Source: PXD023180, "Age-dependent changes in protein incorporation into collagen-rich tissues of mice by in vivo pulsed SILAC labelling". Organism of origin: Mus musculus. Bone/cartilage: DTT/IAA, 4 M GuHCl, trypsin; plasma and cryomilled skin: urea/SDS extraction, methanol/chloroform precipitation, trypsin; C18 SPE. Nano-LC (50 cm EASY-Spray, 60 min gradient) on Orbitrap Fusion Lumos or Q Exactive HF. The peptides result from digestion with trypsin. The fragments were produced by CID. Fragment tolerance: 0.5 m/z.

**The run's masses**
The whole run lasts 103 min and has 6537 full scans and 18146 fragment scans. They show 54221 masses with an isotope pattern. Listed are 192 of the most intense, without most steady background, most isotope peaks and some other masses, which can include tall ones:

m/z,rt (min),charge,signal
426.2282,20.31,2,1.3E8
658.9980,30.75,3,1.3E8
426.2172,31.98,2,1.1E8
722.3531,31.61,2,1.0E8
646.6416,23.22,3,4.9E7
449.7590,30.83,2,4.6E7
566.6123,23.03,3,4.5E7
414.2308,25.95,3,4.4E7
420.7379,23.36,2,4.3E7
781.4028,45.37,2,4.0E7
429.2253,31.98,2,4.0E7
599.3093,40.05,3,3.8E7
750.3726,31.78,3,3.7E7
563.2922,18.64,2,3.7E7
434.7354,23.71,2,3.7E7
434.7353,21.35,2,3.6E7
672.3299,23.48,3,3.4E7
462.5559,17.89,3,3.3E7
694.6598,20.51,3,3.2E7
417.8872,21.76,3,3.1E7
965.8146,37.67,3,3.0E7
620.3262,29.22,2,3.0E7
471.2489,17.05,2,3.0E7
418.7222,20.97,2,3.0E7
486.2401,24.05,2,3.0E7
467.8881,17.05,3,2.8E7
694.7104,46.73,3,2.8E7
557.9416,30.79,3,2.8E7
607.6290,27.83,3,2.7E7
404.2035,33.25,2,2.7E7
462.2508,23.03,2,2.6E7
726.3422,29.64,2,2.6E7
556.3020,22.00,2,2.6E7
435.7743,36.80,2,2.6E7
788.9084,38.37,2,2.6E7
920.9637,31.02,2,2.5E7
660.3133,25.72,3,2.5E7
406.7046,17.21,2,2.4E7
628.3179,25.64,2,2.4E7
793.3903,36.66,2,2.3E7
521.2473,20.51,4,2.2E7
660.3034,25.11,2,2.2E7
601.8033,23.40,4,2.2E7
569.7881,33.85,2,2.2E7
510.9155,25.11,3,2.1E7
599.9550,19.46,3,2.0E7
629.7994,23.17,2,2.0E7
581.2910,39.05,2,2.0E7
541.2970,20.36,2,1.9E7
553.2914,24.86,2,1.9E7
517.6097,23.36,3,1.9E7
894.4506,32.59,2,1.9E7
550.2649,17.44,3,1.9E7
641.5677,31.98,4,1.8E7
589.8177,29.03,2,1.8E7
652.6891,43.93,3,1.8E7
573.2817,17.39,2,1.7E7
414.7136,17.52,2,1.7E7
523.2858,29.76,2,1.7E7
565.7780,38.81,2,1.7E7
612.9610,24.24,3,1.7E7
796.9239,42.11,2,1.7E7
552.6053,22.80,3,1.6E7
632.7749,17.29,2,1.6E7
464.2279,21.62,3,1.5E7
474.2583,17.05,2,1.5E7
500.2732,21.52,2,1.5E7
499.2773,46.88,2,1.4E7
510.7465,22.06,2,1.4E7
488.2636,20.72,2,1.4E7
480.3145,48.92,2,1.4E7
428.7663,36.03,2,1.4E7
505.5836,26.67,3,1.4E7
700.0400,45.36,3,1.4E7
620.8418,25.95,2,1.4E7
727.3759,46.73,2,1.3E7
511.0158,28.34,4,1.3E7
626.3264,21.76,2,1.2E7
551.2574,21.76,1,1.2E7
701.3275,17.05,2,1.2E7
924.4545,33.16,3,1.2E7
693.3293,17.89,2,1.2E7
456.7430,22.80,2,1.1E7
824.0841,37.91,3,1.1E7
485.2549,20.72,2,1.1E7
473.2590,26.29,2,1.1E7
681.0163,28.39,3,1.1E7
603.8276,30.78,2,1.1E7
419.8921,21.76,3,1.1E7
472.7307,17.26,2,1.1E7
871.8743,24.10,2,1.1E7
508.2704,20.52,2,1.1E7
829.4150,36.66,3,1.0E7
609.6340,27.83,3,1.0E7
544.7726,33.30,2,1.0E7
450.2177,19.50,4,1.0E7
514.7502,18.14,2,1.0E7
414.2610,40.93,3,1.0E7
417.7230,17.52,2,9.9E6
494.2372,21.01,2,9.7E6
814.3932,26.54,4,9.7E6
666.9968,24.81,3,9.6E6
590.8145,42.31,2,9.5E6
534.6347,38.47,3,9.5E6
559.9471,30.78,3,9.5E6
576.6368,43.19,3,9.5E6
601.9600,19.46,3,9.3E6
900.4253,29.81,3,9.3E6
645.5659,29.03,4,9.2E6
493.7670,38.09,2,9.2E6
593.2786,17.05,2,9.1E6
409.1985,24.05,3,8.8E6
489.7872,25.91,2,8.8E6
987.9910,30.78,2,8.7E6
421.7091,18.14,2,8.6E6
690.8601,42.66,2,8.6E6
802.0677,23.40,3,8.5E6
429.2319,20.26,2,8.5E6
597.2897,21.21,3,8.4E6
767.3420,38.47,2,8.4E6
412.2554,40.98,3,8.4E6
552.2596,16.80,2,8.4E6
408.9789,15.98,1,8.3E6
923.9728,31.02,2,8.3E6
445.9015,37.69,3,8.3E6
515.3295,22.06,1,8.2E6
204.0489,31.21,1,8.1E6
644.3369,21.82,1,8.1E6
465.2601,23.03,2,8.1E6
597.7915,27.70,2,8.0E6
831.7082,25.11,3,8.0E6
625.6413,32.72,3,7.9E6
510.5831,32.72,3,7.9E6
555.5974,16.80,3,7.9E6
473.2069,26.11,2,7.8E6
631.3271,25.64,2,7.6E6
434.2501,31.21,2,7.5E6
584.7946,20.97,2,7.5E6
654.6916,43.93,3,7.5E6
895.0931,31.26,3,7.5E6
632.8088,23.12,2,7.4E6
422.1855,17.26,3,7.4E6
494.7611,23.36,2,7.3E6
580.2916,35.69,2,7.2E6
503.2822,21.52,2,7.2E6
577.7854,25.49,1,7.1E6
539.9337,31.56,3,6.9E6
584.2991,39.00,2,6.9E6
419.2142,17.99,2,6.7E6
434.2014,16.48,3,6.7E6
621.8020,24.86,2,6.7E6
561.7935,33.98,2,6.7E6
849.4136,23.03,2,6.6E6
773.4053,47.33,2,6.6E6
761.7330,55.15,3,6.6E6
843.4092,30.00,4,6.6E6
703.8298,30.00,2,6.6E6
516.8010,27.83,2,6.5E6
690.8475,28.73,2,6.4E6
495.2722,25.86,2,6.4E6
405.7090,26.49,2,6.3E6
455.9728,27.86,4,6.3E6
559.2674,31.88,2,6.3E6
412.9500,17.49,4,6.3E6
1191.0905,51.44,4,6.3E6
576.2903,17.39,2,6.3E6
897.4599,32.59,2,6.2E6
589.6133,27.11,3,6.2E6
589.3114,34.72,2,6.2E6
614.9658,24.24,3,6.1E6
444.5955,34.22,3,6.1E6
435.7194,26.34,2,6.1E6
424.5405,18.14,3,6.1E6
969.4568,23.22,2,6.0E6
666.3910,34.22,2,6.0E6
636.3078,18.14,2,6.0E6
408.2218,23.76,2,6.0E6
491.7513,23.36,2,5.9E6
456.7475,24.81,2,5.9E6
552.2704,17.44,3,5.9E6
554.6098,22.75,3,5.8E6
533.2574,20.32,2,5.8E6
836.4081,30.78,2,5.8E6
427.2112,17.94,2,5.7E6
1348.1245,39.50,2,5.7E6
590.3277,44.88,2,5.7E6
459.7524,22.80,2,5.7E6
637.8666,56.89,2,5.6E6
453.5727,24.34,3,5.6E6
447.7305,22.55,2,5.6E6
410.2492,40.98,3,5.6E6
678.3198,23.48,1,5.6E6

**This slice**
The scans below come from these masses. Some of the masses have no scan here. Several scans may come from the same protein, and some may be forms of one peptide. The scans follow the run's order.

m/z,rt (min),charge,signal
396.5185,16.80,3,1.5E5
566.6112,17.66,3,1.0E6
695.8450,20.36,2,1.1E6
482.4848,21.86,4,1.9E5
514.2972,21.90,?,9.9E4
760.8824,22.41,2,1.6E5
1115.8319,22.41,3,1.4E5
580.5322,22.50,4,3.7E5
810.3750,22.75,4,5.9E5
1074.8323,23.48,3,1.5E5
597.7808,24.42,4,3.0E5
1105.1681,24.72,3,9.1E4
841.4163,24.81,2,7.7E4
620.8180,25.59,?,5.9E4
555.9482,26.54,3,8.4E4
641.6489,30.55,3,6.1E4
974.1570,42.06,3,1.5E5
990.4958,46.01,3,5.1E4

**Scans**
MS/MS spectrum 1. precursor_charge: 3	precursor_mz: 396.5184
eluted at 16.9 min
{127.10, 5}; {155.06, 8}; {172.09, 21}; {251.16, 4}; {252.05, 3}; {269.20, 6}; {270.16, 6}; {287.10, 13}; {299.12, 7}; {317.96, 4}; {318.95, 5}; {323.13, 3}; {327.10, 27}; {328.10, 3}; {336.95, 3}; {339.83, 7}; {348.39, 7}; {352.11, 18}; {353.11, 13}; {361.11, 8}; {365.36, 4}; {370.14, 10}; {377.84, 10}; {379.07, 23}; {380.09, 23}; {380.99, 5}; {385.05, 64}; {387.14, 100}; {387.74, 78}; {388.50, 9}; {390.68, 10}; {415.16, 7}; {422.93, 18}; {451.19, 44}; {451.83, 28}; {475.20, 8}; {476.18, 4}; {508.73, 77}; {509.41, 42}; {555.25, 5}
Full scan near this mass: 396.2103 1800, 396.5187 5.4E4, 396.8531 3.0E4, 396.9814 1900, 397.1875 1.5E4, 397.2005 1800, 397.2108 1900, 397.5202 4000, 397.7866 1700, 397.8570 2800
Proposed peptide: GNDGAP[Oxidation]GKNGER
Probability: 75%
From: Collagen alpha-1(III) chain (Col3a1, P08121), if the peptide is right
Fragment annotation: {"y7²⁺": 387.14, "y10²⁺": 508.73, "y9²⁺": 451.19, "b4-NH3": 327.10, "b2": 172.09, "y8²⁺": 422.93, "b3": 287.10, "precursor-H2O³⁺": 390.68, "y11³⁺": 377.84, "y4": 475.20, "b2-NH3": 155.06, "y3": 361.11, "b5": 415.16, "b3-NH3": 270.16, "y4 isotope": 476.18}

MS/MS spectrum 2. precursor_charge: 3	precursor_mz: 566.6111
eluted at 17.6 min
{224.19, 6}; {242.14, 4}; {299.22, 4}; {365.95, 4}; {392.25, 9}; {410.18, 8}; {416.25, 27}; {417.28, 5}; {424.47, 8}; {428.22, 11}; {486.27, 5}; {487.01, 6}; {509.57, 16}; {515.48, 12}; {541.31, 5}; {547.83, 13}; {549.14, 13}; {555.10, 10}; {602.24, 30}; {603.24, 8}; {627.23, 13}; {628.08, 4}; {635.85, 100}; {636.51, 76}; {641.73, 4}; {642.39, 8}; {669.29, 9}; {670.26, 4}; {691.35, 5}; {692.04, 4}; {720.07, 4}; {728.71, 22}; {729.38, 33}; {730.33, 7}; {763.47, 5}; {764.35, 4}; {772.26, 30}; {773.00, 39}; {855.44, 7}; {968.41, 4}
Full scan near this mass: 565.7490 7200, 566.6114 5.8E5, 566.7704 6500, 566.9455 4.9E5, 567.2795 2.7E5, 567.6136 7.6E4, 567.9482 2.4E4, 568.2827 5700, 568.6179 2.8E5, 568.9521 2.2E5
Proposed peptide: GPSGEP[Oxidation]GKNGAKGEP[Oxidation]GAR
Probability: 70%
From: Collagen alpha-1(III) chain (Col3a1, P08121), if the peptide is right
Fragment annotation: {"y13²⁺": 635.85, "y16²⁺": 772.26, "y6": 602.24, "y4": 416.25, "y15²⁺": 728.71, "y17³⁺": 547.83, "b12²⁺": 549.14, "y13-H2O²⁺ or y13-NH3²⁺": 627.23, "y16³⁺": 515.48, "b5": 428.22, "y6 isotope": 603.24, "b5-H2O": 410.18, "y13³⁺": 424.47, "y10²⁺": 487.01, "b3-H2O": 224.19, "y14-H2O²⁺": 691.35, "y4 isotope": 417.28, "b6": 541.31, "y16-H2O²⁺": 763.47, "b4": 299.22, "b14²⁺": 641.73, "b3": 242.14, "b11": 968.41}

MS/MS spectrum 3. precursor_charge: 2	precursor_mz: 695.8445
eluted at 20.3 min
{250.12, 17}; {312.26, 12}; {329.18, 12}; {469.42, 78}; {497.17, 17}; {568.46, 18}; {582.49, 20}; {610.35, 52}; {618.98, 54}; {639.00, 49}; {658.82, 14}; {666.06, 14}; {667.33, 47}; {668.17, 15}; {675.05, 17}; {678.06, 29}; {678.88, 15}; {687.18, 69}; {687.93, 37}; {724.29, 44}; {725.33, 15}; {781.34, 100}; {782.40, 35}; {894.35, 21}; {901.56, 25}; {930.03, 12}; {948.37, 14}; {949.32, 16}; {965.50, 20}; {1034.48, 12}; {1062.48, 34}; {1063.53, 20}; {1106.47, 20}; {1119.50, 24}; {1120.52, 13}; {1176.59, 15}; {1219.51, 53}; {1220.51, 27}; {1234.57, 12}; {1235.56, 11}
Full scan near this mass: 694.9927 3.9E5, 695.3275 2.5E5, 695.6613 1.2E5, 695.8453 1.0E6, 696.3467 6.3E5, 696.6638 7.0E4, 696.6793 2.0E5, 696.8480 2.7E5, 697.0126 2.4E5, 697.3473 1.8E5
Proposed peptide: GPP[Oxidation]GERGGP[Oxidation]GPAGPR
Probability: 75%
From: Collagen alpha-1(III) chain (Col3a1, P08121), if the peptide is right
Fragment annotation: {"y9": 781.34, "y10²⁺": 469.42, "precursor-H2O²⁺": 687.18, "y13²⁺": 618.98, "y13-NH3": 1219.51, "b6": 610.35, "y7 or b7": 667.33, "y8": 724.29, "y9 isotope": 782.40, "b12": 1062.48, "y13-NH3 isotope": 1220.51, "b13": 1119.50, "b10": 894.35, "y12-NH3": 1106.47, "b12 isotope": 1063.53, "y5": 497.17, "b3-H2O": 250.12, "y8 isotope": 725.33, "b13 isotope": 1120.52, "y3": 329.18, "a12": 1034.48}

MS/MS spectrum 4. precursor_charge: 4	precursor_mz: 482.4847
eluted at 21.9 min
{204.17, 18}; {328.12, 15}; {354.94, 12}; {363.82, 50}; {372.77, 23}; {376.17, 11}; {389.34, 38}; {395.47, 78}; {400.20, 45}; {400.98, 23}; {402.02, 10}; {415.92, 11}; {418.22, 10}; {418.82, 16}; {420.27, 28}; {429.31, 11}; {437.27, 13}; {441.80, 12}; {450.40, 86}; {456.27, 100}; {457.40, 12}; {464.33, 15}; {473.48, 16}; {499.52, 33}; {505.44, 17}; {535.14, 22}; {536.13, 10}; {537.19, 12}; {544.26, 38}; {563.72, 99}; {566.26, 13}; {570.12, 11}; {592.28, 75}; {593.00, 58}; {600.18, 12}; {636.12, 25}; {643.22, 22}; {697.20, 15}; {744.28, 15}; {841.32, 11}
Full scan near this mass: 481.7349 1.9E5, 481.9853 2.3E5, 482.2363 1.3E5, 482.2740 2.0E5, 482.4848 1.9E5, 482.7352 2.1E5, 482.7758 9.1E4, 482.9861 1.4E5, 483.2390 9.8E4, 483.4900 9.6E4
Proposed peptide: GERGEAGSP[Oxidation]GIP[Oxidation]GPKGEDGK
Probability: 35%
From: Collagen alpha-1(III) chain (Col3a1, P08121), if the peptide is right
Fragment annotation: {"y12³⁺": 395.47, "y12²⁺": 592.28, "b4": 400.20, "y13²⁺": 636.12, "b8²⁺": 372.77, "y2": 204.17, "y5 or b11-H2O²⁺": 505.44, "b8": 744.28, "b6": 600.18, "b17³⁺": 537.19, "b9²⁺": 429.31}

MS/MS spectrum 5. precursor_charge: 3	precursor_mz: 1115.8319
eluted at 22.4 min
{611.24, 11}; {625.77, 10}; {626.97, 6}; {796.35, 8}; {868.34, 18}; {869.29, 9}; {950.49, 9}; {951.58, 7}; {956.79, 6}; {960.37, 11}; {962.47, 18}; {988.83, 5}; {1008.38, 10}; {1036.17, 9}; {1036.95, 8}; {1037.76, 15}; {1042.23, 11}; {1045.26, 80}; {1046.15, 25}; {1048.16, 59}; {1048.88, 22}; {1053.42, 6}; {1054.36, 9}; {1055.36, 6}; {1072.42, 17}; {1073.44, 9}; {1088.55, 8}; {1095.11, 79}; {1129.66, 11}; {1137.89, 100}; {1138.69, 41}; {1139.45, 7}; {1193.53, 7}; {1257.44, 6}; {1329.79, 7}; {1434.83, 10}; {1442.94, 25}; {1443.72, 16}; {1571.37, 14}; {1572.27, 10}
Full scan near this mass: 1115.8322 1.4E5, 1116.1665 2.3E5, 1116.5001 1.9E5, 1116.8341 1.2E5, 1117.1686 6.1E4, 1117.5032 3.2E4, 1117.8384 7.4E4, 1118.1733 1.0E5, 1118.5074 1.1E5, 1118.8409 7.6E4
Proposed peptide: no reliable match

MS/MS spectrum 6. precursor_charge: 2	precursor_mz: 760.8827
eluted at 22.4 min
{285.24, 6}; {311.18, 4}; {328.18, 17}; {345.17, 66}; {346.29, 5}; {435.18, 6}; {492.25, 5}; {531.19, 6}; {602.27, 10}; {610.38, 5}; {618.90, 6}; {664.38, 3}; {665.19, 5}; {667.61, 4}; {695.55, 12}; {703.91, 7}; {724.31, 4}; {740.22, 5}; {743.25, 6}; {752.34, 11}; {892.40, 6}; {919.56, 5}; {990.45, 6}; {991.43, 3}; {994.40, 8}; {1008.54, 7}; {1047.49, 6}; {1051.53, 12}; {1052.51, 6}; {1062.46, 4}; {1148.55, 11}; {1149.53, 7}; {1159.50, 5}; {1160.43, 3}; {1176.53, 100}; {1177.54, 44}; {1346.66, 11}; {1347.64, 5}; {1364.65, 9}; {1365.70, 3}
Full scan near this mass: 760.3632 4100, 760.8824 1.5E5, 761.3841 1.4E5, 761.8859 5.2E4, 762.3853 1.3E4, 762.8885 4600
Proposed peptide: GGP[Oxidation]GPAGPRGVAGEP[Oxidation]GR
Probability: 35%
From: Collagen alpha-1(III) chain (Col3a1, P08121), if the peptide is right
Fragment annotation: {"b14": 1176.53, "y3": 345.17, "b14 isotope": 1177.54, "y3-NH3": 328.18, "y11-NH3": 1051.53, "b16": 1346.66, "a14": 1148.55, "y6": 602.27, "y10-NH3": 994.40, "y15²⁺": 703.91, "b13": 1047.49, "y13²⁺": 618.90, "b12": 990.45, "b4": 285.24, "y5": 531.19, "y11-NH3 isotope": 1052.51, "b6-H2O": 435.18, "b11": 919.56, "b7-H2O": 492.25, "b14-NH3": 1159.50, "b16 isotope": 1347.64, "b14-NH3 isotope": 1160.43, "b12 isotope": 991.43}

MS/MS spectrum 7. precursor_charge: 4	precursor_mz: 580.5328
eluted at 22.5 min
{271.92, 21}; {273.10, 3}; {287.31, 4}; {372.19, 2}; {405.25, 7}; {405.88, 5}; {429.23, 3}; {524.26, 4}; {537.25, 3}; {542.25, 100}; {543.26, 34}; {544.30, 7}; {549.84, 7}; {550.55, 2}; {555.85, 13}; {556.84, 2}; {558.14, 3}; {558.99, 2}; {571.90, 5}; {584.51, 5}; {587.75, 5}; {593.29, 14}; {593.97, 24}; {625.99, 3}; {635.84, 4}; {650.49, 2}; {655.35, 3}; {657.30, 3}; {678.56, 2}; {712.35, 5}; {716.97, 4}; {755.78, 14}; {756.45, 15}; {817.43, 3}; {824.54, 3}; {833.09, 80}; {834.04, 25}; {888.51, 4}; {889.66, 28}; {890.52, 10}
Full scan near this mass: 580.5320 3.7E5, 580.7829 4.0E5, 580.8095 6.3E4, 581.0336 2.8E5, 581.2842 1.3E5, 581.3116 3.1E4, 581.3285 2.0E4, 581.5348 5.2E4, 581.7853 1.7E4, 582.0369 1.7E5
Proposed peptide: GNDGAP[Oxidation]GKNGERGGP[Oxidation]GGPGLP[Oxidation]GPAGK
Probability: 30%
From: Collagen alpha-1(III) chain (Col3a1, P08121), if the peptide is right
Fragment annotation: {"y6": 542.25, "b19²⁺": 833.09, "y6 isotope": 543.26, "b20²⁺": 889.66, "y6²⁺": 271.92, "b20³⁺": 593.29, "b17²⁺": 755.78, "b19³⁺": 555.85, "y8": 712.35, "y6-H2O": 524.26, "y5": 429.23, "y7": 655.35, "y4": 372.19}

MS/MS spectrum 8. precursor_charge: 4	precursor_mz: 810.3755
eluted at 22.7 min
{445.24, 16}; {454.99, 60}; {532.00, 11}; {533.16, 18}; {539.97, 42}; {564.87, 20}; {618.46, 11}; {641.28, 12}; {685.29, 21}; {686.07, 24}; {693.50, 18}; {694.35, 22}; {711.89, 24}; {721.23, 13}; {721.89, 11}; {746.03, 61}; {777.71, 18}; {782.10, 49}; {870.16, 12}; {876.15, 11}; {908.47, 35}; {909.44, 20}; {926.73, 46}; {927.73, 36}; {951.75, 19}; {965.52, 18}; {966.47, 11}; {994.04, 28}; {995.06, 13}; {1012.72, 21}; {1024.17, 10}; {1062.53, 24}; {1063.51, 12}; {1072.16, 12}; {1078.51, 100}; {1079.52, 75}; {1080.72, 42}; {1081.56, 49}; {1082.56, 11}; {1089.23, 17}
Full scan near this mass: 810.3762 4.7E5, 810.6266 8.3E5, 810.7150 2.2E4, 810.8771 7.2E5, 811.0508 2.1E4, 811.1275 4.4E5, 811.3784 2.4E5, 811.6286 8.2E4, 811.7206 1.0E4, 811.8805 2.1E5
Proposed peptide: DGSP[Oxidation]GGKGDRGENGSP[Oxidation]GAPGAP[Oxidation]GHP[Oxidation]GPP[Oxidation]GPVGPSGK
Probability: 15%
Other candidates: DGSP[Oxidation]GGKGDRGENGSP[Oxidation]GAP[Oxidation]GAPGHP[Oxidation]GPP[Oxidation]GPVGPSGK - 10%; DGSP[Oxidation]GGKGDRGENGSPGAP[Oxidation]GAP[Oxidation]GHP[Oxidation]GPP[Oxidation]GPVGPSGK - 10%
Localization is not certain.
From: Collagen alpha-1(III) chain (Col3a1, P08121), if the peptide is right
Fragment annotation (first sequence): {"y12": 1078.51, "y12 isotope": 1079.52, "y10²⁺": 454.99, "y21²⁺": 926.73, "y12²⁺": 539.97, "y10": 908.47, "y33³⁺": 994.04, "b15²⁺": 694.35, "b23²⁺ or b34³⁺": 1012.72, "y10 isotope": 909.44, "y15²⁺": 693.50, "y11": 965.52, "y5": 445.24, "b24³⁺": 721.23, "y20²⁺": 870.16, "b24-H2O²⁺": 1072.16, "y7": 641.28, "y11 isotope": 966.47}

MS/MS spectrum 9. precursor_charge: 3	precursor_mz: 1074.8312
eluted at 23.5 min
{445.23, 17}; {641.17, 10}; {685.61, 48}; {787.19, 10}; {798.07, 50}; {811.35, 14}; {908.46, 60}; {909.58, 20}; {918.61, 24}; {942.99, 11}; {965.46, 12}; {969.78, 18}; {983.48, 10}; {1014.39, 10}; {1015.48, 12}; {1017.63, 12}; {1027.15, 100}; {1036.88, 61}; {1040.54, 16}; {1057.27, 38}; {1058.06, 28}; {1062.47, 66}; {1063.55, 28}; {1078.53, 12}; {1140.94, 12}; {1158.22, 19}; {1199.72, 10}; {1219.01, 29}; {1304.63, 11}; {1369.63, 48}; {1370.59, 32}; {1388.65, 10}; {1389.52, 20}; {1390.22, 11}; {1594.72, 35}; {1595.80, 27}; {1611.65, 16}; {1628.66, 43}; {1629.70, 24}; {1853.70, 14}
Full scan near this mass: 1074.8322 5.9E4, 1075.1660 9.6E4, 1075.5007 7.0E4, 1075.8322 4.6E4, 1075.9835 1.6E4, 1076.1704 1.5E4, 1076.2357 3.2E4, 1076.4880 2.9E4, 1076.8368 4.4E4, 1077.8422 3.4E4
Proposed peptide: DGSP[Oxidation]GGKGDRGENGSP[Oxidation]GAPGAP[Oxidation]GHPGPP[Oxidation]GPVGPSGK
Probability: 30%
From: Collagen alpha-1(III) chain (Col3a1, P08121), if the peptide is right
Fragment annotation: {"y12": 1062.47, "y35³⁺": 1036.88, "y10": 908.46, "y18²⁺": 798.07, "y15": 1369.63, "y15²⁺": 685.61, "b18": 1628.66, "y18": 1594.72, "y15 isotope": 1370.59, "y27²⁺": 1219.01, "y12 isotope": 1063.55, "y18 isotope": 1595.80, "b18 isotope": 1629.70, "y21²⁺ or b21-H2O²⁺": 918.61, "b31²⁺": 1389.52, "y10 isotope": 909.58, "b26²⁺": 1158.22, "y5": 445.23, "b18-NH3": 1611.65, "b21": 1853.70, "y9": 811.35, "y26²⁺": 1140.94, "y34³⁺": 1017.63, "y11": 965.46, "y29²⁺": 1304.63, "b9": 787.19, "y13": 1199.72, "y31-NH3²⁺ or y31-H2O²⁺": 1388.65, "y7": 641.17}

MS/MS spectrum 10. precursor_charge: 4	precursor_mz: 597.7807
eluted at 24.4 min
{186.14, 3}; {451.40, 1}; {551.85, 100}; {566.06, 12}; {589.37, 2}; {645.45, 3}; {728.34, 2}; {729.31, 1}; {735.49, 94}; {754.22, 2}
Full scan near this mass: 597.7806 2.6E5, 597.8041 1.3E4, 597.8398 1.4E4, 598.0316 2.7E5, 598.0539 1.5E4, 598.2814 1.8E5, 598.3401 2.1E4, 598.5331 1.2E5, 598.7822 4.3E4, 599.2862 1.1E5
Proposed peptide: GQP[Oxidation]GVM[Oxidation]GFP[Oxidation]GPKGNDGAP[Oxidation]GKNGER
Probability: 30%
From: Collagen alpha-1(III) chain (Col3a1, P08121), if the peptide is right
Fragment annotation: {"y15²⁺": 735.49, "y11²⁺": 566.06, "b2": 186.14, "y19³⁺": 645.45}

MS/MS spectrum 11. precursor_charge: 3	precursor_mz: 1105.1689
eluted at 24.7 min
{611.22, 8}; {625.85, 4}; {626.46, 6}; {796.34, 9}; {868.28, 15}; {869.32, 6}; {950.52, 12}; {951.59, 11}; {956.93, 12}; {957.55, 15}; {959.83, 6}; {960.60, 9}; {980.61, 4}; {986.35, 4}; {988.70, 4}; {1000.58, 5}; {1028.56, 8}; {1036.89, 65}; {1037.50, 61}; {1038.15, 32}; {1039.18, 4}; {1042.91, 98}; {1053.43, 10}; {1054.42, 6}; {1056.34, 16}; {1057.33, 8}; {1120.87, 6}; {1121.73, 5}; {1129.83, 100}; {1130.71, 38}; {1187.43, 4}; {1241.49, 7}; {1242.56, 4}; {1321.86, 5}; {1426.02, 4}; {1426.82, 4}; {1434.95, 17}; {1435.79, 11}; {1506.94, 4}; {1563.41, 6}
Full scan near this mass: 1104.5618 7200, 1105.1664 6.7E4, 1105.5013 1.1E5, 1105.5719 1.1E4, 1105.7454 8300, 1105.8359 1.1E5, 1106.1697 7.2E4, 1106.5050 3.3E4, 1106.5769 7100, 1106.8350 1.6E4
Proposed peptide: none found

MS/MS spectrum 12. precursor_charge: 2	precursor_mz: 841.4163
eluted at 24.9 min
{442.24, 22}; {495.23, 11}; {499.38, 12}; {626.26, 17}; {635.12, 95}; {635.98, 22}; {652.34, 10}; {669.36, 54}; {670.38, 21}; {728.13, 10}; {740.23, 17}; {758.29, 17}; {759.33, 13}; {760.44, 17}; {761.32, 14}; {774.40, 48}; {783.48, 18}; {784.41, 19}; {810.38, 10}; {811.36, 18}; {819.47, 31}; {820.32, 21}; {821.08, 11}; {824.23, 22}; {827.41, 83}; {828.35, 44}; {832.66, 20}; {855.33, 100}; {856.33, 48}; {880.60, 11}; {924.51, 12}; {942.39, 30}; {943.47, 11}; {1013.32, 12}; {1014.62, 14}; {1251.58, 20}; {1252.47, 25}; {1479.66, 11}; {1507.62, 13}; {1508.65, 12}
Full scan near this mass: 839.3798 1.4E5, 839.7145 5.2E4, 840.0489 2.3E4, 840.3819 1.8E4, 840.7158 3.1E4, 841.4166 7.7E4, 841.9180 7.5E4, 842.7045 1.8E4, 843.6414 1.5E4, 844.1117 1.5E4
Proposed peptide: GVAGEP[Oxidation]GRDGTP[Oxidation]GGPGIR
Probability: 35%
From: Collagen alpha-1(III) chain (Col3a1, P08121), if the peptide is right
Fragment annotation: {"b9": 855.33, "y13²⁺": 635.12, "y9": 827.41, "y7": 669.36, "b9 isotope": 856.33, "y9 isotope": 828.35, "y10": 942.39, "y4": 442.24, "y7 isotope": 670.38, "y13-NH3": 1251.58, "precursor-H2O²⁺": 832.66, "b8": 740.23, "b17": 1507.62, "b11": 1013.32, "y5": 499.38, "y10 isotope": 943.47, "a17": 1479.66, "y7-NH3": 652.34, "y15²⁺": 728.13, "y9-NH3": 810.38}

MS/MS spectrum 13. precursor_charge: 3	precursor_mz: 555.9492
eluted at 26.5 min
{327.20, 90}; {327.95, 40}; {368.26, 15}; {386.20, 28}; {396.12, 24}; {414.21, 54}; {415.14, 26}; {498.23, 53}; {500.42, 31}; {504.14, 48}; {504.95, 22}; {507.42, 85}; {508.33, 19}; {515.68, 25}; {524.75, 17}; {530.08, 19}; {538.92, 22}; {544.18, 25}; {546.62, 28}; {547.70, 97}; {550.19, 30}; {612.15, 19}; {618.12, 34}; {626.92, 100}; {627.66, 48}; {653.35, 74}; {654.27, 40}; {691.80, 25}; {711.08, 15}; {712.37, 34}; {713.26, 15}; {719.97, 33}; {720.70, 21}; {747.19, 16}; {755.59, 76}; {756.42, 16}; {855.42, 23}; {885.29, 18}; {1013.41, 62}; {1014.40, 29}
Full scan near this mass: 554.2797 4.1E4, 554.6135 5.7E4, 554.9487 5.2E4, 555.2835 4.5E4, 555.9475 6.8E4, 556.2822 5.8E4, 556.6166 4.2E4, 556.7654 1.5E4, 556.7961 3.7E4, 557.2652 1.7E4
Proposed peptide: GVAGEP[Oxidation]GRDGTPGGPGIR
Probability: 35%
From: Collagen alpha-1(III) chain (Col3a1, P08121), if the peptide is right
Fragment annotation: {"y13²⁺": 626.92, "y3-H2O or y7²⁺": 327.20, "b11²⁺": 507.42, "y16²⁺": 755.59, "y7": 653.35, "b11": 1013.41, "b5": 414.21, "y16³⁺": 504.14, "y7 isotope": 654.27, "y15²⁺": 719.97, "precursor-H2O³⁺": 550.19, "b11 isotope": 1014.40, "a5": 386.20, "y14²⁺": 691.80, "b5-H2O": 396.12, "b9": 855.42, "y15-H2O²⁺": 711.08}

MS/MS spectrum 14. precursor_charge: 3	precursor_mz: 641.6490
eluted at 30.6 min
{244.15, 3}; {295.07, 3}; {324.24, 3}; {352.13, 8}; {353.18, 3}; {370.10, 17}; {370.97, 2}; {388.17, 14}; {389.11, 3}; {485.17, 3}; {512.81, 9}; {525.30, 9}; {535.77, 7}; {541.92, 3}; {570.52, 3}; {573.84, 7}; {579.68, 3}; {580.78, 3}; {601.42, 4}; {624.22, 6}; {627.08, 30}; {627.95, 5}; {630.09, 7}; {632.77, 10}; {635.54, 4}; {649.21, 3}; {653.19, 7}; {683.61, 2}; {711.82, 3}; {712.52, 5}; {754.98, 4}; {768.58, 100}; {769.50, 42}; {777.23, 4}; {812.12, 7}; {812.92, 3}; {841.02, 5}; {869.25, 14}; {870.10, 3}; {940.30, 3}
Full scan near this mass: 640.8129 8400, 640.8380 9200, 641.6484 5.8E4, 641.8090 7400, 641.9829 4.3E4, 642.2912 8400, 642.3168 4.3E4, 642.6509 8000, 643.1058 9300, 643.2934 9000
Proposed peptide: GEGGSP[Oxidation]GLP[Oxidation]GIAGPRGGP[Oxidation]GER
Probability: 70%
Other candidates: GEGGSP[Oxidation]GLP[Oxidation]GIAGP[Oxidation]RGGPGER - 5%
Localization is not certain.
From: Collagen alpha-1(III) chain (Col3a1, P08121), if the peptide is right
Fragment annotation (first sequence): {"y16²⁺": 768.58, "y13²⁺": 627.08, "y19²⁺": 869.25, "y15²⁺": 711.82, "y10²⁺": 485.17}

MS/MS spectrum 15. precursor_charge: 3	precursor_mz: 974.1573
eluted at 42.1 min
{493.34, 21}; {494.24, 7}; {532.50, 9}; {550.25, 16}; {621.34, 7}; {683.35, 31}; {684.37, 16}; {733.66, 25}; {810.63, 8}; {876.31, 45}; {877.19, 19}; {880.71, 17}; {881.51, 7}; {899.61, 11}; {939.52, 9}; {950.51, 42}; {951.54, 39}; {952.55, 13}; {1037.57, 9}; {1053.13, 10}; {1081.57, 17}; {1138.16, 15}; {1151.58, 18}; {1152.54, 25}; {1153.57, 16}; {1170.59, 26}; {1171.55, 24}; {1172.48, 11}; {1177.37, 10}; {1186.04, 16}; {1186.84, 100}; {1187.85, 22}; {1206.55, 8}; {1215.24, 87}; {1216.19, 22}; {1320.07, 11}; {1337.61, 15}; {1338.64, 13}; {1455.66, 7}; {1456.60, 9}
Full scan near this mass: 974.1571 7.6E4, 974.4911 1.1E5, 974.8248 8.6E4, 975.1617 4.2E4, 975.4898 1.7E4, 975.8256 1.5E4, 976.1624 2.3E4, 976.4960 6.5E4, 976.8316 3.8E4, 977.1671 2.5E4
Proposed peptide: GPAGPIGPP[Oxidation]GPAGQP[Oxidation]GDKGEGGSPGLP[Oxidation]GIAGPR
Probability: 30%
From: Collagen alpha-1(III) chain (Col3a1, P08121), if the peptide is right
Fragment annotation: {"y19²⁺ or b20-H2O²⁺": 876.31, "y10": 950.51, "y7": 683.35, "b14": 1170.59, "y16²⁺": 733.66, "b14-H2O": 1152.54, "b6": 493.34, "y13": 1151.58, "b7": 550.25, "y26²⁺": 1186.04, "y7 isotope": 684.37, "y15": 1337.61, "y15 isotope": 1338.64, "y29²⁺": 1320.07, "y11": 1037.57, "y27-NH3²⁺": 1206.55, "b6 isotope": 494.24, "b17": 1455.66}

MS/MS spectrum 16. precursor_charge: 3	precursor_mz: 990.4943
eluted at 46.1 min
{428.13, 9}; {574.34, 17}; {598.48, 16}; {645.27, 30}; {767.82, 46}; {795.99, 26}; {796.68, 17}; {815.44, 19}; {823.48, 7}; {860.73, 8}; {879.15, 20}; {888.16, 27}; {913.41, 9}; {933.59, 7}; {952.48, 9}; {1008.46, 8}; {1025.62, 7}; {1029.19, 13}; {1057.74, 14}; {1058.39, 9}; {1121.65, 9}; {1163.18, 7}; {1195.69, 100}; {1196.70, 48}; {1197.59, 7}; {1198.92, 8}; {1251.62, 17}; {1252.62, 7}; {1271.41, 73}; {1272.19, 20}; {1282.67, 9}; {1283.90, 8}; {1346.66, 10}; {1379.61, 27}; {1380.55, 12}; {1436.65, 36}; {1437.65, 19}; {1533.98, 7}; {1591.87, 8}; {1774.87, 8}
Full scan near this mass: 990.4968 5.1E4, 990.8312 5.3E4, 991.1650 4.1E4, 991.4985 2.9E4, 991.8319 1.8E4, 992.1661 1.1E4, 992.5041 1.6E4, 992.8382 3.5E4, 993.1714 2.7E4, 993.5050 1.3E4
Proposed peptide: GDAGQP[Oxidation]GEKGPP[Oxidation]GAQGPPGSP[Oxidation]GPLGIAGLTGAR
Probability: 35%
From: Collagen alpha-1(III) chain (Col3a1, P08121), if the peptide is right
Fragment annotation: {"y13": 1195.69, "y28²⁺": 1271.41, "y13 isotope": 1196.70, "b17²⁺ or y17²⁺": 767.82, "b16": 1436.65, "y7": 645.27, "b15": 1379.61, "b20²⁺": 888.16, "y18²⁺": 795.99, "b20-H2O²⁺": 879.15, "b16 isotope": 1437.65, "y9": 815.44, "y6": 574.34, "b14": 1251.62, "y13²⁺": 598.48, "y24²⁺": 1057.74, "y23²⁺": 1029.19, "b15 isotope": 1380.55, "b10": 913.41, "y25²⁺": 1121.65, "y14": 1282.67, "b20": 1774.87, "b27²⁺": 1198.92, "b26²⁺": 1163.18, "b14 isotope": 1252.62, "y17": 1533.98, "y11": 1025.62}

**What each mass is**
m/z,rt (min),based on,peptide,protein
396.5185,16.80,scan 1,GNDGAP[Oxidation]GKNGER (uncertain),"Col3a1, if the peptide is right"
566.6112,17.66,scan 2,GPSGEP[Oxidation]GKNGAKGEP[Oxidation]GAR (uncertain),"Col3a1, if the peptide is right"
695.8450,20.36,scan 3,GPP[Oxidation]GERGGP[Oxidation]GPAGPR (uncertain),"Col3a1, if the peptide is right"
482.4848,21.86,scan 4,GERGEAGSP[Oxidation]GIP[Oxidation]GPKGEDGK (only a guess),"Col3a1, if the peptide is right"
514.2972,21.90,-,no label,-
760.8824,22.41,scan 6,GGP[Oxidation]GPAGPRGVAGEP[Oxidation]GR (only a guess),"Col3a1, if the peptide is right"
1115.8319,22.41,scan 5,no label,-
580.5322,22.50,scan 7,GNDGAP[Oxidation]GKNGERGGP[Oxidation]GGPGLP[Oxidation]GPAGK (only a guess),"Col3a1, if the peptide is right"
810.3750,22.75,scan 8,DGSP[Oxidation]GGKGDRGENGSP[Oxidation]GAPGAP[Oxidation]GHP[Oxidation]GPP[Oxidation]GPVGPSGK (only a guess),"Col3a1, if the peptide is right"
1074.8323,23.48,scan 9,DGSP[Oxidation]GGKGDRGENGSP[Oxidation]GAPGAP[Oxidation]GHPGPP[Oxidation]GPVGPSGK (only a guess),"Col3a1, if the peptide is right"
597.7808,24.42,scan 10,GQP[Oxidation]GVM[Oxidation]GFP[Oxidation]GPKGNDGAP[Oxidation]GKNGER (only a guess),"Col3a1, if the peptide is right"
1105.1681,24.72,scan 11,no label,-
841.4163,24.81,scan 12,GVAGEP[Oxidation]GRDGTP[Oxidation]GGPGIR (only a guess),"Col3a1, if the peptide is right"
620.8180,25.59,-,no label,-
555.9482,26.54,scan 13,GVAGEP[Oxidation]GRDGTPGGPGIR (only a guess),"Col3a1, if the peptide is right"
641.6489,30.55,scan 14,GEGGSP[Oxidation]GLP[Oxidation]GIAGPRGGP[Oxidation]GER (uncertain),"Col3a1, if the peptide is right"
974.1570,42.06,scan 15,GPAGPIGPP[Oxidation]GPAGQP[Oxidation]GDKGEGGSPGLP[Oxidation]GIAGPR (only a guess),"Col3a1, if the peptide is right"
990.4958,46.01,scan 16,GDAGQP[Oxidation]GEKGPP[Oxidation]GAQGPPGSP[Oxidation]GPLGIAGLTGAR (only a guess),"Col3a1, if the peptide is right"